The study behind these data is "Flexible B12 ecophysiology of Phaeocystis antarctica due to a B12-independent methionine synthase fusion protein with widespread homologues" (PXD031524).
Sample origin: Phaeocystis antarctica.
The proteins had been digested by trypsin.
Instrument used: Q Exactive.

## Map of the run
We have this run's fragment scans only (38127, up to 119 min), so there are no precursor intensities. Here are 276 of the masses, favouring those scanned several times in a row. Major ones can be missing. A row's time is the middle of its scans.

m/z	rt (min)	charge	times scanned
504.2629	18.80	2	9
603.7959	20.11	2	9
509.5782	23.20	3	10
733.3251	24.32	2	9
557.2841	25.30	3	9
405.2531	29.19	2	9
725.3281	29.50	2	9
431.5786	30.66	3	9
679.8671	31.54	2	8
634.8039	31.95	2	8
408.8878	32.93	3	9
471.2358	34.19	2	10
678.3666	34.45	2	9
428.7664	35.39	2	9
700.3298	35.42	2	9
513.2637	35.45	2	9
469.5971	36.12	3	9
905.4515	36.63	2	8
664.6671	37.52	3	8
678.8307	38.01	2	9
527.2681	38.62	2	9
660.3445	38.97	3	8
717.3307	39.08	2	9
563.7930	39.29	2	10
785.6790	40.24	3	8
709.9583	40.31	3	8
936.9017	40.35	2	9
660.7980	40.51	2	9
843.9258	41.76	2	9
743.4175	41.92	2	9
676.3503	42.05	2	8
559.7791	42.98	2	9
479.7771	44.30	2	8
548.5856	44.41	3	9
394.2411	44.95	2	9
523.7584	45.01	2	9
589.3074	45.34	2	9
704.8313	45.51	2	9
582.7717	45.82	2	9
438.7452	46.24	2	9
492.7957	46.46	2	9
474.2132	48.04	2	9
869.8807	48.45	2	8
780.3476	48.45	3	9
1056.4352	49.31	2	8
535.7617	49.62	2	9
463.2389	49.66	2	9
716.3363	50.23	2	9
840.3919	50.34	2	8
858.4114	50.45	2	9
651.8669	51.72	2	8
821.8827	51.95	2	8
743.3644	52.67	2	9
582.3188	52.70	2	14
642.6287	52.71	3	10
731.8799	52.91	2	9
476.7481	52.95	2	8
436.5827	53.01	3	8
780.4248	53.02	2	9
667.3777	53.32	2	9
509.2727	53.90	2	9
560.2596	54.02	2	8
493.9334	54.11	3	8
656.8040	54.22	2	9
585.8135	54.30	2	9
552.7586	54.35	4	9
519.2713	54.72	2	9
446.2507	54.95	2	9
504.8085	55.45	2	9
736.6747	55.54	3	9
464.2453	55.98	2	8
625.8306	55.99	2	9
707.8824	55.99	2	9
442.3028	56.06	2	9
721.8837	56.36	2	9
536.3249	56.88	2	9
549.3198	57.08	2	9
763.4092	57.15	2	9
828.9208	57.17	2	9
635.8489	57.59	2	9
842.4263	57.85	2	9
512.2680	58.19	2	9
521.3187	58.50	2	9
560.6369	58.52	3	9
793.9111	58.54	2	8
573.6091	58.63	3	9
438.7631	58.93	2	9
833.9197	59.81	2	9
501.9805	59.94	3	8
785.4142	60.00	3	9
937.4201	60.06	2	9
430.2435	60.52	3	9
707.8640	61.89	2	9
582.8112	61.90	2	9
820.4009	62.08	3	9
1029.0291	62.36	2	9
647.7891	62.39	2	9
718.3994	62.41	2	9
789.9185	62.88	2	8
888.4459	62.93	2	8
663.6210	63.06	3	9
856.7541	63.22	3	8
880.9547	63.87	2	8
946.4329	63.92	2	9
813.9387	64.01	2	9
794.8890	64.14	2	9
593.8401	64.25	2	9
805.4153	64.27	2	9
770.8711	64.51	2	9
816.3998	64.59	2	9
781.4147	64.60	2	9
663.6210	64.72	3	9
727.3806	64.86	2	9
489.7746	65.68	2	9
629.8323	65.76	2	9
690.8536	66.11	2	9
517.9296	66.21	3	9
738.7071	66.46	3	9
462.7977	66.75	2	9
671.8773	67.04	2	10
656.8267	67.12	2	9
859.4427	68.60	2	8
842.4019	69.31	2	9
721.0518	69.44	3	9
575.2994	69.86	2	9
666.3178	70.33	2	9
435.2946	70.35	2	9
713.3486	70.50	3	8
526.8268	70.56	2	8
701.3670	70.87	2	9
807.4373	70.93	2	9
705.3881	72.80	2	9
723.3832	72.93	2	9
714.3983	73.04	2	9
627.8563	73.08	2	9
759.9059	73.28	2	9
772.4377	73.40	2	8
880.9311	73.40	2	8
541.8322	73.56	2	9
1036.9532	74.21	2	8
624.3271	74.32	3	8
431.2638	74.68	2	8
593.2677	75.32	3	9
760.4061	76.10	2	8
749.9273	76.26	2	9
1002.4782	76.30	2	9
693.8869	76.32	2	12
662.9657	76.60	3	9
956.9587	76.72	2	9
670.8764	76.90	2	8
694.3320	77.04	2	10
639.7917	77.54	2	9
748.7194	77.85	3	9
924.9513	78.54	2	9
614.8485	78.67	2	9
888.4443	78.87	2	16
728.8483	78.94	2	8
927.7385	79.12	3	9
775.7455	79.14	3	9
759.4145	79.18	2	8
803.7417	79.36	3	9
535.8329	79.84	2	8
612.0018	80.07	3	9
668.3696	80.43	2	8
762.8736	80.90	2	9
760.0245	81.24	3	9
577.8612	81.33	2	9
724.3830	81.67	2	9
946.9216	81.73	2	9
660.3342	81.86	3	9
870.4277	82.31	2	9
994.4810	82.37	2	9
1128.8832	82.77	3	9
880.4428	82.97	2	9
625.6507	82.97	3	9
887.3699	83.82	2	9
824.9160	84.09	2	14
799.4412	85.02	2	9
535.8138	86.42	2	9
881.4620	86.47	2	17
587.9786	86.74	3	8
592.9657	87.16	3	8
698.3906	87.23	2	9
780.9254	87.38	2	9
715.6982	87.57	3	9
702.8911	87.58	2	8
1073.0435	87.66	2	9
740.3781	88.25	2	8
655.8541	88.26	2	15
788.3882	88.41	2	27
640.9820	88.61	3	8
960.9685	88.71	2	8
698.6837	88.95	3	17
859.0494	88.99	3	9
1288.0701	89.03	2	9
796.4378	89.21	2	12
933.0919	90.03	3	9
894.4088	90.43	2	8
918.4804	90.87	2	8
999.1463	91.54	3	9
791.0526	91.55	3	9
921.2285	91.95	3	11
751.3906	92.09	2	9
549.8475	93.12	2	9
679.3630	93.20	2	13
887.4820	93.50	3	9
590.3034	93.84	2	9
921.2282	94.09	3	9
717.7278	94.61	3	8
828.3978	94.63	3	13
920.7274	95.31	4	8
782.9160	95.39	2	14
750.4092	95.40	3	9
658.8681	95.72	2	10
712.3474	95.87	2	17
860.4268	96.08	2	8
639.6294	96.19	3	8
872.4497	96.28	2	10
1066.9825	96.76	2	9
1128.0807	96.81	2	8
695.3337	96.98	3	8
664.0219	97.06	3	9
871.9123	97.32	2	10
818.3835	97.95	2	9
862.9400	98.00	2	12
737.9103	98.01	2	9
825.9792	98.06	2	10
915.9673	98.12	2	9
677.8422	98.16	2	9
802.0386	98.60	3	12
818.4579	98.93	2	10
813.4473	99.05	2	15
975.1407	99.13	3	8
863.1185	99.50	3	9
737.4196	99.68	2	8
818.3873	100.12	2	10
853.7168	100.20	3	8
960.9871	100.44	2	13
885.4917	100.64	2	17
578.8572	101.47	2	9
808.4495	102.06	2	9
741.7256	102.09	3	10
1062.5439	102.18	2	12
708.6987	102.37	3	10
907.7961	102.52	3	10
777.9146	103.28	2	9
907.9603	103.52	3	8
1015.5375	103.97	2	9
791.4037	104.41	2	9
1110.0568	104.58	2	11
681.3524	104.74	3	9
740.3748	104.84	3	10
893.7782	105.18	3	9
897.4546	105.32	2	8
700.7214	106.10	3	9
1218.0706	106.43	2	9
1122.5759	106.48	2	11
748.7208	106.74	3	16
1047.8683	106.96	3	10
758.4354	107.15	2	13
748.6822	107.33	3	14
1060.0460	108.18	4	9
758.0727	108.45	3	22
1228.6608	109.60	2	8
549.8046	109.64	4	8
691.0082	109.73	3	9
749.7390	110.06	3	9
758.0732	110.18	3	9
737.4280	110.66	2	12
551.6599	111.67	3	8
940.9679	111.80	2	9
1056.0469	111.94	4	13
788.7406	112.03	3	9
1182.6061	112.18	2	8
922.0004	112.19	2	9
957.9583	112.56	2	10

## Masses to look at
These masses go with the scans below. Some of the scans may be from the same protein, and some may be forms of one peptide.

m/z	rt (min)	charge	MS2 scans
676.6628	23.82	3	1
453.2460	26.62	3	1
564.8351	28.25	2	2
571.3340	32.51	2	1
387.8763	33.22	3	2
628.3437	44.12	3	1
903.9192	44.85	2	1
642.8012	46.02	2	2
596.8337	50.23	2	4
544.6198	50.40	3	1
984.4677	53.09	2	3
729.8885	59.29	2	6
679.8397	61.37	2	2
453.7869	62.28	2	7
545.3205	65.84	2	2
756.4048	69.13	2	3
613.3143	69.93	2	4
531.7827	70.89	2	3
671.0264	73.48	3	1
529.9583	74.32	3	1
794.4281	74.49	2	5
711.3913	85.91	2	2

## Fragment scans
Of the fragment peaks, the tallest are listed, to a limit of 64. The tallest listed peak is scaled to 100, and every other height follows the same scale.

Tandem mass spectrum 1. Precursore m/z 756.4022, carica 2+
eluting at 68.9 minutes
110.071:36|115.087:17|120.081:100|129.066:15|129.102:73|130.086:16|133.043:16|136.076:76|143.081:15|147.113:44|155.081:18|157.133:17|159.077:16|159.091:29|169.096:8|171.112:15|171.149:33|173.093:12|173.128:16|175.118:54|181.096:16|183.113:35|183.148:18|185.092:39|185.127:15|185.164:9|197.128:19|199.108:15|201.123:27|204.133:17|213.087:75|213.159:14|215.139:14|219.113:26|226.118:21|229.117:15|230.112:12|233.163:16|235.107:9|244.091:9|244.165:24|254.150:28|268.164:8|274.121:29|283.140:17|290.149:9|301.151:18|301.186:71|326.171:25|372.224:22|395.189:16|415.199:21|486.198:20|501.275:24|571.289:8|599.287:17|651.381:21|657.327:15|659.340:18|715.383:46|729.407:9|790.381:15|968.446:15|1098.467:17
Fragment ions: 129.102 is y1-H2O, 301.186 is y3, 715.383 is y7, 147.113 is y1, 171.149 is a2, 372.224 is y4, 651.381 is y7-CH4SO, 204.133 is y2, 130.086 is y1-NH3, 133.043 is Imm-C(cam), 657.327 is y12++
Candidate: VVPDIC[+57.0215]LPM[+15.9949]VAPGK (90%)

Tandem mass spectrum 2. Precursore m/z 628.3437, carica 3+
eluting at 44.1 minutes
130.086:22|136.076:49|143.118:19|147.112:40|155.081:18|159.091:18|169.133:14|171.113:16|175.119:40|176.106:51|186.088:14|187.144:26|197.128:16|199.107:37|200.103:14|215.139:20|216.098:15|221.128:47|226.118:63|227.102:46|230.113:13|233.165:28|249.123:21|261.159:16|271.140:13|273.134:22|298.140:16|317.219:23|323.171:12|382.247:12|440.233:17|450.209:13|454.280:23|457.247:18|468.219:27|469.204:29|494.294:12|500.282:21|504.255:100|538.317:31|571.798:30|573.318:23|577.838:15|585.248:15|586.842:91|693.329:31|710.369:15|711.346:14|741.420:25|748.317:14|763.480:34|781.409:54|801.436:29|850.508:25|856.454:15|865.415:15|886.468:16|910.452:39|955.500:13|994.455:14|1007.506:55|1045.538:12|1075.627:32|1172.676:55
Fragment ions: 586.842 is y11++, 1172.676 is y11, 147.112 is y1, 763.480 is y7, 1075.627 is y10, 693.329 is b7-H2O, 538.317 is y10++, 469.204 is b5-NH3, 468.219 is b5-H2O, 850.508 is y8, 741.420 is y14-NH3++, 454.280 is y4, 317.219 is y3, 130.086 is y1-NH3, 577.838 is y11-H2O++, 711.346 is b7, 200.103 is b2, 271.140 is b3, 382.247 is y7++, 323.171 is int(PQP)
Candidate: QAANTPQPPQSPVLHGLK (99%)

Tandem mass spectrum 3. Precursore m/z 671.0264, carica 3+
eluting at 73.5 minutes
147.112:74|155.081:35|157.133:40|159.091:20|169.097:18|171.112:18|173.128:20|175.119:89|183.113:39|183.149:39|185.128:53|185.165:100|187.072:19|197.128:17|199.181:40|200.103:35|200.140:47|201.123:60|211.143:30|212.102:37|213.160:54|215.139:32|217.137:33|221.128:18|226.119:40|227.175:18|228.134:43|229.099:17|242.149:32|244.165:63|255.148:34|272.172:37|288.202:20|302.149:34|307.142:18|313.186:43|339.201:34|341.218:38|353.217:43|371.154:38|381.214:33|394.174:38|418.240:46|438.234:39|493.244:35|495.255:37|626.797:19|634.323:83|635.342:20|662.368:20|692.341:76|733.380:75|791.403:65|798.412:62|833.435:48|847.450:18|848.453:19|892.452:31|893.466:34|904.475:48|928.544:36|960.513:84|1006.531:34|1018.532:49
Fragment ions: 185.165 is a2, 692.341 is y6, 147.112 is y1, 791.403 is y7, 213.160 is b2, 1018.532 is y9, 904.475 is y8, 394.174 is y3, 341.218 is b3, 493.244 is y4, 302.149 is y5-H2O++, 635.342 is b6-NH3, 307.142 is y2
Candidate: IVQVDPNNINLVAQVSC[+57.0215]K (99%)

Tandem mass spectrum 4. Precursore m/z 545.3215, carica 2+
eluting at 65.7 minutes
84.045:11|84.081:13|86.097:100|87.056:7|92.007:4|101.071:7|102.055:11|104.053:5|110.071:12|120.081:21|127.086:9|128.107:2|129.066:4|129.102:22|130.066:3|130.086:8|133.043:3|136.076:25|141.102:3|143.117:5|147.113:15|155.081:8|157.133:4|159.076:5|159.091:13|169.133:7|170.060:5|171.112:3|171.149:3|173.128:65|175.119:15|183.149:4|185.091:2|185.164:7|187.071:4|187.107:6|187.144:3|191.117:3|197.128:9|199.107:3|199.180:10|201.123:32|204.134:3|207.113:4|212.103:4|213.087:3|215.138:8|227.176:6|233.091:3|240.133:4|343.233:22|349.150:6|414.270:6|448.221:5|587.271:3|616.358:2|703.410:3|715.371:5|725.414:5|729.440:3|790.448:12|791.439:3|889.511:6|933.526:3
Fragment ions: 86.097 is Imm-L/I, 173.128 is a2, 201.123 is b2, 129.102 is y1-H2O, 343.233 is y3, 120.081 is Imm-F, 147.113 is y1, 84.081 is Imm-K-NH3, 790.448 is y7, 197.128 is int(VP), 130.086 is y1-NH3, 87.056 is Imm-N, 169.133 is int(VP-CO), 889.511 is y8, 349.150 is int(SFN), 187.107 is int(VS), 448.221 is int(VSFN), 703.410 is y6
Candidate: SLVSFNVPVK (99%)

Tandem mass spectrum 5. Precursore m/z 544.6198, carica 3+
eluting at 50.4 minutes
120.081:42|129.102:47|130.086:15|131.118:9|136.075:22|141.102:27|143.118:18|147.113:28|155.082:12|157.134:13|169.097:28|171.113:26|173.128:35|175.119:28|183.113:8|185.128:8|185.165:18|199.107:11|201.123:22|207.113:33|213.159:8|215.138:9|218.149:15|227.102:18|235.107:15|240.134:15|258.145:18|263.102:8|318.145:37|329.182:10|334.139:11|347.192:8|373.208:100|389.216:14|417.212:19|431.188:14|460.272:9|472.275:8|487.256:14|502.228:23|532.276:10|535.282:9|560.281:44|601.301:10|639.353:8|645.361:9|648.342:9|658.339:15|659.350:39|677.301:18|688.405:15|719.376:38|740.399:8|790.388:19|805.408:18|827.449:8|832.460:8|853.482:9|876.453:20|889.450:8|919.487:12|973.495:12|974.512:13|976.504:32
Fragment ions: 373.208 is y3, 129.102 is y1-H2O, 560.281 is b6, 120.081 is Imm-F, 659.350 is b7, 318.145 is int(PGY), 147.113 is y1, 502.228 is int(PAFDA), 136.075 is Imm-Y, 876.453 is y8, 417.212 is int(PGYV), 805.408 is y7, 258.145 is y2-H2O, 130.086 is y1-NH3, 658.339 is y6, 487.256 is y9++, 974.512 is b10, 973.495 is y9, 334.139 is int(AFD), 601.301 is int(PAFDAV), 472.275 is y4, 827.449 is b9
Candidate: GGKPGYVPAFDAVPEK (99%)

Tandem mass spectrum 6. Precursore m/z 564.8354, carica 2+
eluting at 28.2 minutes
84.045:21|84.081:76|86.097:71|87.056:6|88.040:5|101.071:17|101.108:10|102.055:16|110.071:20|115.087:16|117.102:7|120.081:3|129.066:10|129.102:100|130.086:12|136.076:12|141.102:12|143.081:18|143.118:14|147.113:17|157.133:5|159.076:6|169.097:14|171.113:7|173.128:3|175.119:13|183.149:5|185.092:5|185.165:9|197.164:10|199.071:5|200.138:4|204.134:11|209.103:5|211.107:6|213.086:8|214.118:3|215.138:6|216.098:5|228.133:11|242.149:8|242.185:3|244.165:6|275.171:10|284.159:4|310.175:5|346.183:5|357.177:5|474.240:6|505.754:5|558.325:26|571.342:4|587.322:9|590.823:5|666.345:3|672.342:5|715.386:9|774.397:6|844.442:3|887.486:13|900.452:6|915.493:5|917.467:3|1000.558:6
Fragment ions: 129.102 is y1-H2O, 84.081 is Imm-K-NH3, 86.097 is Imm-L/I, 558.325 is y6, 147.113 is y1, 887.486 is y9, 130.086 is y1-NH3, 204.134 is y2, 228.133 is int(VAG), 275.171 is y3, 101.108 is a1, 774.397 is y8, 1000.558 is y10, 88.040 is Imm-D, 571.342 is b5, 284.159 is int(PSV), 242.185 is b2
Candidate: KLLTDPSVAGK (99%)
Looks chimeric with: AAASLQLQGNR, 2+, precursor 564.81. Ions: 143.081 is b2, 175.119 is y1, 214.118 is b3, 346.183 is y3, 474.240 is y4, 587.322 is y5, 715.386 is y6, 915.493 is y8

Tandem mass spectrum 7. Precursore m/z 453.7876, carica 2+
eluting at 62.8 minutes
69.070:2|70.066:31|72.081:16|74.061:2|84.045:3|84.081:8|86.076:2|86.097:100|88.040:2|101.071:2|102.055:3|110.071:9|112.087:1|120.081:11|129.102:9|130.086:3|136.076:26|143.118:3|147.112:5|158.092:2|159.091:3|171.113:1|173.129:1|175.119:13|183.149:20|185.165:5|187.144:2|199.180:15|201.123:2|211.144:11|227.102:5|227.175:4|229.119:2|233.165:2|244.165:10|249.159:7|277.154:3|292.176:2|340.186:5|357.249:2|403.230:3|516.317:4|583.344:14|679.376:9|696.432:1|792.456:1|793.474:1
Fragment ions: 86.097 is Imm-L/I, 70.066 is Imm-P, 183.149 is a2, 583.344 is y5, 211.144 is b2, 244.165 is y2, 129.102 is y1-H2O, 84.081 is Imm-K-NH3, 340.186 is int(IPE), 227.102 is int(PE), 147.112 is y1, 130.086 is y1-NH3, 84.045 is Imm-E-H2O, 102.055 is Imm-E, 292.176 is y5++, 357.249 is y3, 793.474 is y7, 696.432 is y6
Candidate: LPIPELPK (99%)

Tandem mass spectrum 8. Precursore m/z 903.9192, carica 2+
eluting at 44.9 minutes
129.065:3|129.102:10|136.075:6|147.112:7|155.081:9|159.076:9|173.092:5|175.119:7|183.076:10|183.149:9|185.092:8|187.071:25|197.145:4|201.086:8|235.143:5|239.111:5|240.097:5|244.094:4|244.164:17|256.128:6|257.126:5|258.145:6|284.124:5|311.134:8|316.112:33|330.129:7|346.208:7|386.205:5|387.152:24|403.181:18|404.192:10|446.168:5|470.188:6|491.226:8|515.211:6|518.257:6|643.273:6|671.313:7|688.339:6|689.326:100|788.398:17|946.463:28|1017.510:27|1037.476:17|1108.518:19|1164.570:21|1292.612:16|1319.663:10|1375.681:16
Fragment ions: 689.326 is y6, 316.112 is b3, 946.463 is y9, 1017.510 is y10, 187.071 is b2, 387.152 is b4, 1164.570 is y11, 244.164 is y2, 788.398 is y7, 1292.612 is y12, 129.102 is y1-H2O, 183.076 is int(AE-H2O), 404.192 is y3, 159.076 is a2, 491.226 is y4, 201.086 is int(AE), 671.313 is y6-H2O, 147.112 is y1, 643.273 is b6, 258.145 is int(SAV), 515.211 is b5, 446.168 is int(PTSC[+57.0215]), 257.126 is int(QQ), 173.092 is int(AE-CO)
Candidate: DAEAQQFASAVPTSC[+57.0215]PK (99%)

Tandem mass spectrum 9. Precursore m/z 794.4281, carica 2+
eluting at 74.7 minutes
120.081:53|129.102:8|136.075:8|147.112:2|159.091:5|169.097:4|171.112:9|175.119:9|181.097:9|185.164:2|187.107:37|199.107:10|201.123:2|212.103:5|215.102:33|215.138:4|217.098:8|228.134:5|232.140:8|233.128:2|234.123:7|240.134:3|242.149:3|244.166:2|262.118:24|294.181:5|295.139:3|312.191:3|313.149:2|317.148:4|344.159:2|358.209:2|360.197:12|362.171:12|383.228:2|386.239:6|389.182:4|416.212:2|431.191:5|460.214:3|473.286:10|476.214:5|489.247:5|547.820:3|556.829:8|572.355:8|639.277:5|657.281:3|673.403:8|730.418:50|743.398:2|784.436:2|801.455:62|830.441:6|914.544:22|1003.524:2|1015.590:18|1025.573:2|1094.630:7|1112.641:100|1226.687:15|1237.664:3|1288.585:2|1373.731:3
Fragment ions: 1112.641 is y11, 801.455 is y8, 120.081 is Imm-F, 730.418 is y7, 187.107 is a2, 215.102 is b2, 262.118 is int(FN), 914.544 is y9, 1015.590 is y10, 1226.687 is y12, 360.197 is y3, 362.171 is b3, 473.286 is y4, 199.107 is int(PT), 181.097 is int(PT-H2O), 175.119 is y1, 171.112 is int(PT-CO), 232.140 is y2, 673.403 is y6, 572.355 is y5, 556.829 is y11++, 1094.630 is y11-H2O, 234.123 is int(FN-CO), 294.181 is int(PTL-H2O), 476.214 is b4, 212.103 is int(NP), 215.138 is int(TL), 295.139 is int(NPT-H2O), 547.820 is y11-H2O++, 657.281 is b6-NH3, 312.191 is int(PTL), 242.149 is int(IQ), 201.123 is int(TV), 344.159 is b3-H2O, 383.228 is int(PTLA), 784.436 is y8-NH3, 313.149 is int(NPT)
Candidate: DVFNPTLAGTVIQGR (99%)

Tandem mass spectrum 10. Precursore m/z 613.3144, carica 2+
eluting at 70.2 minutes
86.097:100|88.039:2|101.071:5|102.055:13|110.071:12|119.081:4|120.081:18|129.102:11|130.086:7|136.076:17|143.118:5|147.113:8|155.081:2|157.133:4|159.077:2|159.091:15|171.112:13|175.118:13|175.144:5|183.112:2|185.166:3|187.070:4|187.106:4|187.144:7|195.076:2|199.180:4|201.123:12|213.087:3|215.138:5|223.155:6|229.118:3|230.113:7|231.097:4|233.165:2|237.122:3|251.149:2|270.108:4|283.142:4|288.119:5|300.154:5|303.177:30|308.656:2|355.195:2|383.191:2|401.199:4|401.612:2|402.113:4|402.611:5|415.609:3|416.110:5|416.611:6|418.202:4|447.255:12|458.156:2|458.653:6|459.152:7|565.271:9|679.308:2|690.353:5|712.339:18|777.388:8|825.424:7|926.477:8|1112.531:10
Fragment ions: 86.097 is Imm-L/I, 303.177 is y2, 712.339 is y5, 120.081 is Imm-F, 171.112 is b2, 175.118 is y1, 102.055 is Imm-E, 1112.531 is y9, 565.271 is y4, 926.477 is y7, 825.424 is y6, 187.144 is int(TL-CO), 101.071 is Imm-Q, 143.118 is a2, 215.138 is int(TL), 300.154 is b3, 288.119 is int(GET), 270.108 is int(GET-H2O), 187.070 is int(GE), 231.097 is int(ET), 401.199 is b4, 418.202 is y3, 213.087 is int(ET-H2O), 159.077 is int(GE-CO), 383.191 is b4-H2O, 88.039 is Imm-D
Candidate: IGETLFFDQR (99%)

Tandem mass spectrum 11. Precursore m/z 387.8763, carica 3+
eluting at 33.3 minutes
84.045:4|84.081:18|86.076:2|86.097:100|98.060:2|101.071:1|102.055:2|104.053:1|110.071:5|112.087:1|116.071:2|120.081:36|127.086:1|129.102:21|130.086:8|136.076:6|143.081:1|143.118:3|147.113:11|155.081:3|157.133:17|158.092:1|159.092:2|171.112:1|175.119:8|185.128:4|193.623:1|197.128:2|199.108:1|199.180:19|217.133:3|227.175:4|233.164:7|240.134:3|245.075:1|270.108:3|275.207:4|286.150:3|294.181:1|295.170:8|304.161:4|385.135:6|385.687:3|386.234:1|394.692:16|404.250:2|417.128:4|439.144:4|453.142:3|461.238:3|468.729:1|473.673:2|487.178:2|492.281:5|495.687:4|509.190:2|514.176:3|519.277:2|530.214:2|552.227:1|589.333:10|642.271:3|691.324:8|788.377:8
Fragment ions: 86.097 is Imm-L/I, 120.081 is Imm-F, 129.102 is y1-H2O, 199.180 is a2, 84.081 is Imm-K-NH3, 394.692 is y7++, 147.113 is y1, 788.377 is y7, 691.324 is y6, 130.086 is y1-NH3, 385.135 is int(PGDD), 275.207 is y2, 84.045 is Imm-E-H2O, 227.175 is b2, 270.108 is int(PGD), 514.176 is int(PGDDE), 642.271 is int(PGDDEK), 385.687 is y7-H2O++, 155.081 is int(PG), 102.055 is Imm-E, 404.250 is y3, 519.277 is y4, 127.086 is int(PG-CO), 193.623 is y3-H2O++, 245.075 is int(DE)
Candidate: IIFPGDDEKK (99%)

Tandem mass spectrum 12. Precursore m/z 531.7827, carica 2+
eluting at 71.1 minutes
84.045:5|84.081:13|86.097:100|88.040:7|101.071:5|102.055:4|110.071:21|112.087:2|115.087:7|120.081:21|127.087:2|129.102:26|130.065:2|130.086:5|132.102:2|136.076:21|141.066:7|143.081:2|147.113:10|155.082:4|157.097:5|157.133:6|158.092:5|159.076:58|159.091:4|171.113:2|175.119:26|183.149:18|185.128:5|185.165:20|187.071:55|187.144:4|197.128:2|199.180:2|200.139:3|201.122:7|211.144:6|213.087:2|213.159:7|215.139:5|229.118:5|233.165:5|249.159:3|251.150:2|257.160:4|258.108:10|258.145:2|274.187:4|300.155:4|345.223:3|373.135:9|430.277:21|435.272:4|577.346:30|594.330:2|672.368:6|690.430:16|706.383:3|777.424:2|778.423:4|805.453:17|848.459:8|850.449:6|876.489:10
Fragment ions: 86.097 is Imm-L/I, 159.076 is a2, 187.071 is b2, 577.346 is y5, 129.102 is int(GV-CO), 175.119 is y1, 120.081 is Imm-F, 430.277 is y4, 805.453 is y7, 690.430 is y6, 876.489 is y8, 258.108 is b3, 373.135 is b4, 88.040 is a1, 115.087 is int(AA-CO), 201.122 is int(DL-CO), 229.118 is int(DL), 157.097 is int(GV), 158.092 is y1-NH3, 257.160 is y2-NH3, 300.155 is int(ADL), 274.187 is y2, 112.087 is Imm-R-NH3, 143.081 is int(AA)
Candidate: DAADLFGVVR (99%)

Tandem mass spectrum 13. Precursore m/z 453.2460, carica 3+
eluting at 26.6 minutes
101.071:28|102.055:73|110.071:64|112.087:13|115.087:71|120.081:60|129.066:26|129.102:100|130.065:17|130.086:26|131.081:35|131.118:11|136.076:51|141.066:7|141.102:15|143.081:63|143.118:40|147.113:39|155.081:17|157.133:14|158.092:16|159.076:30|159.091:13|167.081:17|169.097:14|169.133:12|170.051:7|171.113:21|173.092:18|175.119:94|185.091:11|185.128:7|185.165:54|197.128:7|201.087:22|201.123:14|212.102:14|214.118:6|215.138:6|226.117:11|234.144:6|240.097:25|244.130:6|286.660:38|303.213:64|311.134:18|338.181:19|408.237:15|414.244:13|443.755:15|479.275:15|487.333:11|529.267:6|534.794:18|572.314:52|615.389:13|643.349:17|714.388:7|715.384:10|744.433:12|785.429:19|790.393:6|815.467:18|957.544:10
Fragment ions: 175.119 is y1, 303.213 is y2, 572.314 is y5, 143.118 is a2, 286.660 is y5++, 171.113 is b2, 785.429 is y8, 643.349 is y6, 158.092 is y1-NH3, 112.087 is Imm-R-NH3, 226.117 is int(APG), 715.384 is b8, 714.388 is y7, 214.118 is int(AAA)
Candidate: LGM[+15.9949]AALAAAPGDKR (99%)

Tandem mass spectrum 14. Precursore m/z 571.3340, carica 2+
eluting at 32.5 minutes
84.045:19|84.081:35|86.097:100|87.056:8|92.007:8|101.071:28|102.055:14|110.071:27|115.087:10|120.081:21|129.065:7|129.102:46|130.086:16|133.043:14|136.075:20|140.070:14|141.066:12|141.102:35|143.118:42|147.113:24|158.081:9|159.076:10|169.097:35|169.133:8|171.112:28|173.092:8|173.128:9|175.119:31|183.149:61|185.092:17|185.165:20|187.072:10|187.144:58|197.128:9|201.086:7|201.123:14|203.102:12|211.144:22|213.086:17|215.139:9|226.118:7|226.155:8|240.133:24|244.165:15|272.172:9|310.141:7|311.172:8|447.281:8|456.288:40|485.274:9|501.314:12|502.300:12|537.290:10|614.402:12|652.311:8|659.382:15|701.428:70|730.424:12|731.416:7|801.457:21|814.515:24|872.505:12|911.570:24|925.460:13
Fragment ions: 86.097 is Imm-L/I, 701.428 is y6, 129.102 is y1-H2O, 456.288 is y8++, 84.081 is Imm-K-NH3, 147.113 is y1, 911.570 is y8, 814.515 is y7, 84.045 is Imm-E-H2O, 213.086 is b2-H2O, 130.086 is y1-NH3, 244.165 is y2, 102.055 is a1, 614.402 is y5, 501.314 is y4, 203.102 is a2, 447.281 is y8-H2O++, 226.155 is y2-H2O, 310.141 is b3-H2O
Candidate: ETPLSLTRPK (99%)

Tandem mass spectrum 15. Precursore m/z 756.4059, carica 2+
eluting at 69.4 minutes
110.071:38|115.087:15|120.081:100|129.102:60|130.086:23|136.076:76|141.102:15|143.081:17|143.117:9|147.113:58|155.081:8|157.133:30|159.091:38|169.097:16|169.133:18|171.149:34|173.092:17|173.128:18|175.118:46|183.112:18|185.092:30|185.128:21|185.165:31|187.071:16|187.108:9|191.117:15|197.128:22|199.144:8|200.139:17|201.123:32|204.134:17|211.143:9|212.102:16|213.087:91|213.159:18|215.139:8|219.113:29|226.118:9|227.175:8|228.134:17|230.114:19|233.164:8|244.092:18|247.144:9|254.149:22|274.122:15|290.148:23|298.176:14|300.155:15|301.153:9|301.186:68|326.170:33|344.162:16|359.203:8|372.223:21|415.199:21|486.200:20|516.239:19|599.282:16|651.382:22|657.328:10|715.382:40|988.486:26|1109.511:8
The same precursor as scan 1 and at about the same time. Recurring here: that scan's y1, y2, y3, y4, y7 and y12++.
Fragment ions: 301.186 is y3, 129.102 is y1-H2O, 147.113 is y1, 715.382 is y7, 171.149 is a2, 326.170 is int(PDI), 988.486 is y9, 130.086 is y1-NH3, 651.382 is y7-CH4SO, 415.199 is int(PM[+15.9949]VA), 372.223 is y4, 486.200 is int(PDIC[+57.0215]), 204.134 is y2, 344.162 is int(PM[+15.9949]V), 599.282 is int(PDIC[+57.0215]L), 657.328 is y12++, 226.118 is int(APG), 187.108 is y2-NH3, 199.144 is b2
Candidate: VVPDIC[+57.0215]LPM[+15.9949]VAPGK (90%)

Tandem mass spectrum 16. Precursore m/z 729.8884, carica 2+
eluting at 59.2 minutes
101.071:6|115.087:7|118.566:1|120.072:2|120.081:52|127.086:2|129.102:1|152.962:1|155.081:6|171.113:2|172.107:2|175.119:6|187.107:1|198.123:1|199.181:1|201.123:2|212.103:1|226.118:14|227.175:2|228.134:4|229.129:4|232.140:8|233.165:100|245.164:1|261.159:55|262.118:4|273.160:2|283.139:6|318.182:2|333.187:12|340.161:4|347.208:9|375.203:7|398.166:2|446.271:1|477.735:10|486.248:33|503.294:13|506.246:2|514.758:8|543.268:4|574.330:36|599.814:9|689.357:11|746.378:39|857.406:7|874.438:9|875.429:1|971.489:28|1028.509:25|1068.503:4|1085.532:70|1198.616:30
Fragment ions: none made
Candidate: no peptide assigned

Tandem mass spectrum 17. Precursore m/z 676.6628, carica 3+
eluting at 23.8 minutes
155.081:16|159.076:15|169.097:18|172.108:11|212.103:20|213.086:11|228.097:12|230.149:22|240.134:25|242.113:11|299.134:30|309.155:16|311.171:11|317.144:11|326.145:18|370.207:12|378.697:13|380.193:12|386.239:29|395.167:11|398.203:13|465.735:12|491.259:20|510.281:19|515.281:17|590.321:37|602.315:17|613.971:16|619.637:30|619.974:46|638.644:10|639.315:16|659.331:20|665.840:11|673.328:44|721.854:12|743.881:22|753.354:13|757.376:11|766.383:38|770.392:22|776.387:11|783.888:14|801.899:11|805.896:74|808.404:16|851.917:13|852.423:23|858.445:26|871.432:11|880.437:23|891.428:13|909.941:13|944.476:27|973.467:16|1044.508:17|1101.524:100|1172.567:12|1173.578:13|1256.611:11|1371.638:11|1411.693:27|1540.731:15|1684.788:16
Fragment ions: 766.383 is y6, 880.437 is y7, 326.145 is b5-H2O, 1684.788 is y16, 871.432 is y17++
Candidate: GAGTGAGGVASTFNNISM[+15.9949]MLR (25%) or GAGTGAGGVASTFNNISMM[+15.9949]LR (25%)
Too few site-determining ions to place the modification firmly.

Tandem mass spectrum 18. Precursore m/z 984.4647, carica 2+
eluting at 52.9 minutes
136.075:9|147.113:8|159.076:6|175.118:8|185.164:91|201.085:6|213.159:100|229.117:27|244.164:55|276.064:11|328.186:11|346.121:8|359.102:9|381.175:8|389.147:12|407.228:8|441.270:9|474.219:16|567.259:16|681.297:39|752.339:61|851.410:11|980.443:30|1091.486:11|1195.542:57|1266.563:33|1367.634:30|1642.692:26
Fragment ions: 213.159 is b2, 185.164 is a2, 752.339 is y6, 1195.542 is y10, 244.164 is y2, 681.297 is y5, 1266.563 is y11, 980.443 is y8, 1367.634 is y12, 229.117 is int(ID), 1642.692 is y14, 567.259 is y4, 389.147 is int(IDC[+57.0215]), 851.410 is y7, 1091.486 is y9-NH3, 328.186 is int(VID), 276.064 is int(DC[+57.0215]), 441.270 is b4, 136.075 is Imm-Y, 407.228 is y3, 147.113 is y1, 159.076 is int(AS)
Candidate: IVIDC[+57.0215]TASQEVANC[+57.0215]YPK (99%)

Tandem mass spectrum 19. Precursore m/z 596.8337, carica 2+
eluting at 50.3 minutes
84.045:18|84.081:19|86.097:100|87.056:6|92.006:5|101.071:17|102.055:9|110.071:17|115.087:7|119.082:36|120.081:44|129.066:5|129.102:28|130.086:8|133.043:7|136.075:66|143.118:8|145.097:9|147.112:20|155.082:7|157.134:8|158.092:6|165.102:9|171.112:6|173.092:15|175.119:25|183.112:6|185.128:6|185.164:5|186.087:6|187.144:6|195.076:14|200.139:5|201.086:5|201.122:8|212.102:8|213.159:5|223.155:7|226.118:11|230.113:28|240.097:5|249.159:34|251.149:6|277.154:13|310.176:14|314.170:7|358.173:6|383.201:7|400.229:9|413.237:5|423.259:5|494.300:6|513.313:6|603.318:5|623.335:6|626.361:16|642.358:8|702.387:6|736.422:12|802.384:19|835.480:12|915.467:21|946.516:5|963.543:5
Fragment ions: 86.097 is Imm-L/I, 136.075 is Imm-Y, 129.102 is y1-H2O, 230.113 is b2, 147.112 is y1, 84.081 is Imm-K-NH3, 84.045 is Imm-E-H2O, 101.071 is Imm-Q, 310.176 is y2, 835.480 is y7, 736.422 is y6, 102.055 is Imm-E, 212.102 is b2-H2O, 130.086 is y1-NH3, 314.170 is int(IEA), 358.173 is b3, 494.300 is y4, 623.335 is y5, 423.259 is y3, 963.543 is y8, 946.516 is y8-NH3, 413.237 is int(VIEA)
Candidate: TQQVIEALYK (99%)

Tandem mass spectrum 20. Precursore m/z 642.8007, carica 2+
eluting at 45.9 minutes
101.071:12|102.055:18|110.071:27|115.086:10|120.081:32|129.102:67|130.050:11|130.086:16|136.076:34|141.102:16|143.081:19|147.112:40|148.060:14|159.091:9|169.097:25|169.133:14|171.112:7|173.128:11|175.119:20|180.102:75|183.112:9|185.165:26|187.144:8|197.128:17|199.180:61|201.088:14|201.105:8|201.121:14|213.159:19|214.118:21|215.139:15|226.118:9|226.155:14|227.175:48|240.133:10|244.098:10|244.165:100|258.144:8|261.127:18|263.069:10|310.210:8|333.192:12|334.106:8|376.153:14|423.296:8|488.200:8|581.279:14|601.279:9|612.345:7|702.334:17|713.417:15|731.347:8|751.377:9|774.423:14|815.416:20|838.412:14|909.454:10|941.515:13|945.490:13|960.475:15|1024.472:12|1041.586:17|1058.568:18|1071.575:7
Fragment ions: 129.102 is y1-H2O, 147.112 is y1, 261.127 is b2, 197.128 is b2-CH4SO, 130.086 is y1-NH3, 960.475 is y9-CH4SO, 581.279 is y4, 376.153 is b3, 838.412 is y7, 333.192 is y2, 1024.472 is y9, 909.454 is y8, 159.091 is Imm-W, 751.377 is y6
Candidate: LM[+15.9949]DASGITM[+15.9949]WK (90%)

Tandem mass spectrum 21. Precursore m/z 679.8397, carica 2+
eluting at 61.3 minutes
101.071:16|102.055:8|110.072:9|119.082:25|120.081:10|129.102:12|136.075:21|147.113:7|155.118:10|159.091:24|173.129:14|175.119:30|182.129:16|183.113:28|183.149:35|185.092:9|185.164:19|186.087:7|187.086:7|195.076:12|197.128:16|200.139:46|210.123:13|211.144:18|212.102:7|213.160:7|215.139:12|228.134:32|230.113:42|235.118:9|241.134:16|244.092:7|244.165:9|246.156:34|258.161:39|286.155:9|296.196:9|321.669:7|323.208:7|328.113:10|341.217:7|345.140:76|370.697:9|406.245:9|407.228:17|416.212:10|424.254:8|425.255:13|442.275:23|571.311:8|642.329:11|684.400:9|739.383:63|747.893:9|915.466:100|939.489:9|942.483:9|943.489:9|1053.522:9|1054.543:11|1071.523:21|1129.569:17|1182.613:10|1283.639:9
Fragment ions: 915.466 is y8, 345.140 is b3, 230.113 is b2, 246.156 is y2, 175.119 is y1, 159.091 is Imm-W, 1129.569 is y10, 101.071 is Imm-Q, 642.329 is y5-H2O, 328.113 is b3-NH3, 212.102 is b2-H2O
Candidate: TQDVPSAWLDAR (90%)

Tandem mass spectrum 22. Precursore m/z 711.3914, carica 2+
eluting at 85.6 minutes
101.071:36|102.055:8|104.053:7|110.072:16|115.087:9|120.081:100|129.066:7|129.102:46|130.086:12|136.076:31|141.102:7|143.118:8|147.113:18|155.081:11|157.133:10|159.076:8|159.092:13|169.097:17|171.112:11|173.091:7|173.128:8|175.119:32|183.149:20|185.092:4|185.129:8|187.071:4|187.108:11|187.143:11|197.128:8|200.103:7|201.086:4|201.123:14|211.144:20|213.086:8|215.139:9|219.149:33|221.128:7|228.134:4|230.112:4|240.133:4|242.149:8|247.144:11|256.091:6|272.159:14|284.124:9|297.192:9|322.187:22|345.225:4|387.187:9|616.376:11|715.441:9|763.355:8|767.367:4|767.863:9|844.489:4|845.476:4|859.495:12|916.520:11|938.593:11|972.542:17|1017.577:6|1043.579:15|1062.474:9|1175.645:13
Fragment ions: 120.081 is Imm-F, 219.149 is a2, 175.119 is y1, 322.187 is y2, 1175.645 is y11, 859.495 is y7, 247.144 is b2, 916.520 is y8, 1017.577 is y9, 230.112 is int(ATG)
Candidate: FVSATGPILVDFR (99%)

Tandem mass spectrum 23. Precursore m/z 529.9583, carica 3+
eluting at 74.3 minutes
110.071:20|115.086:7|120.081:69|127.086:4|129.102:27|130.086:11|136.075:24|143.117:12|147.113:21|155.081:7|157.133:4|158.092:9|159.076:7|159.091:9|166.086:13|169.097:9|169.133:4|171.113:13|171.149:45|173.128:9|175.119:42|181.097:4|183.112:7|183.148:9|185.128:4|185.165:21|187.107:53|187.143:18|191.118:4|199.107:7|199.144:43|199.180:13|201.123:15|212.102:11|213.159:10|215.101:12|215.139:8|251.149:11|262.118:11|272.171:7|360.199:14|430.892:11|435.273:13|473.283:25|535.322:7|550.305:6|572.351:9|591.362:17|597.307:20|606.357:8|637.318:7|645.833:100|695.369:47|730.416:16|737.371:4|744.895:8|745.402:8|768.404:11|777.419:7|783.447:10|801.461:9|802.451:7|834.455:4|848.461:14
Same neutral mass as scan 9, in a different charge state and at about the same time. The peaks in common include scan 9's b2, y1, y3, y4, y5, y7 and y8.
Fragment ions: 120.081 is Imm-F, 187.107 is a2, 175.119 is y1, 473.283 is y4, 730.416 is y7, 360.199 is y3, 215.101 is b2, 783.447 is y8-H2O, 158.092 is y1-NH3, 572.351 is y5, 801.461 is y8
Candidate: DVFNPTLAGTVIQGR (90%)

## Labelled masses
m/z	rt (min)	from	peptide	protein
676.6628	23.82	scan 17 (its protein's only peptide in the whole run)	GAGTGAGGVASTFNNISM[+15.9949]MLR (only a guess)	Helicase ATP-binding domain-containing protein (A0A7S0HAR4), if the peptide is right (rests on one peptide)
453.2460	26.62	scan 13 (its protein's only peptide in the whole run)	LGM[+15.9949]AALAAAPGDKR	Uncharacterized protein (A0A7S0E6D4) (rests on one peptide)
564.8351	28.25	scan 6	KLLTDPSVAGK	ACT domain-containing protein (A0A7S0I2V6)
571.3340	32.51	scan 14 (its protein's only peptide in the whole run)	ETPLSLTRPK	Chromo domain-containing protein (A0A7S0HF41) (rests on one peptide)
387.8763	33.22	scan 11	IIFPGDDEKK	Carbamoyl-phosphate synthase small subunit N-terminal domain-containing protein (A0A7S0H7A4)
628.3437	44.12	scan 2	QAANTPQPPQSPVLHGLK	Carbamoyl-phosphate synthase small subunit N-terminal domain-containing protein (A0A7S0H7A4)
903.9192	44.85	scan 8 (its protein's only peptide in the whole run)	DAEAQQFASAVPTSC[+57.0215]PK	WH1 domain-containing protein (A0A7S0EYA6) (rests on one peptide)
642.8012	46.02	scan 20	LM[+15.9949]DASGITM[+15.9949]WK	ACT domain-containing protein (A0A7S0I2V6)
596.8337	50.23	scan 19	TQQVIEALYK	Thiamine pyrophosphate enzyme TPP-binding domain-containing protein (A0A7S0I0H5)
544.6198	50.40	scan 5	GGKPGYVPAFDAVPEK	Chloroplast light harvesting protein (A0A7S0I1R4)
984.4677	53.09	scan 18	IVIDC[+57.0215]TASQEVANC[+57.0215]YPK	ACT domain-containing protein (A0A7S0I2V6)
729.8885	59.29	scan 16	unknown	-
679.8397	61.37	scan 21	TQDVPSAWLDAR	ACT domain-containing protein (A0A7S0I2V6)
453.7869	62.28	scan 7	LPIPELPK	ACT domain-containing protein (A0A7S0I2V6)
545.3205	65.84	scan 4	SLVSFNVPVK	ACT domain-containing protein (A0A7S0I2V6)
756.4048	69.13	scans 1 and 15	VVPDIC[+57.0215]LPM[+15.9949]VAPGK	Thiamine pyrophosphate enzyme TPP-binding domain-containing protein (A0A7S0I0H5)
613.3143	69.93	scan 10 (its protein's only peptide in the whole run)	IGETLFFDQR	Uncharacterized protein (A0A7S0HGI6) (rests on one peptide)
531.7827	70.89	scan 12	DAADLFGVVR	ACT domain-containing protein (A0A7S0I2V6)
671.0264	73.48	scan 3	IVQVDPNNINLVAQVSC[+57.0215]K	Carbamoyl-phosphate synthase small subunit N-terminal domain-containing protein (A0A7S0H7A4)
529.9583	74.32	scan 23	DVFNPTLAGTVIQGR	ACT domain-containing protein (A0A7S0I2V6)
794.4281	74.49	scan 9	DVFNPTLAGTVIQGR	ACT domain-containing protein (A0A7S0I2V6)
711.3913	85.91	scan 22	FVSATGPILVDFR	Thiamine pyrophosphate enzyme TPP-binding domain-containing protein (A0A7S0I0H5)

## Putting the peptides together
- Scans 1, 15, 19 and 22: 3 peptides of Thiamine pyrophosphate enzyme TPP-binding domain-containing protein (PANT1444_LOCUS18990, A0A7S0I0H5). These scans cover residues 75-84 and 234-260 of its 287 residues.
- Scans 2, 3 and 11: 3 peptides of Carbamoyl-phosphate synthase small subunit N-terminal domain-containing protein (PANT1444_LOCUS1871, A0A7S0H7A4). These scans cover residues 17-34 and 215-242 of its 274 residues.
- Scans 4, 6, 7, 9, 12, 18, 20, 21 and 23: 8 peptides of ACT domain-containing protein (PANT1444_LOCUS19853, A0A7S0I2V6). These scans cover residues 9-16, 124-133, 167-178, 270-280, 337-351, 558-568, 628-644 and 903-912 of its 914 residues.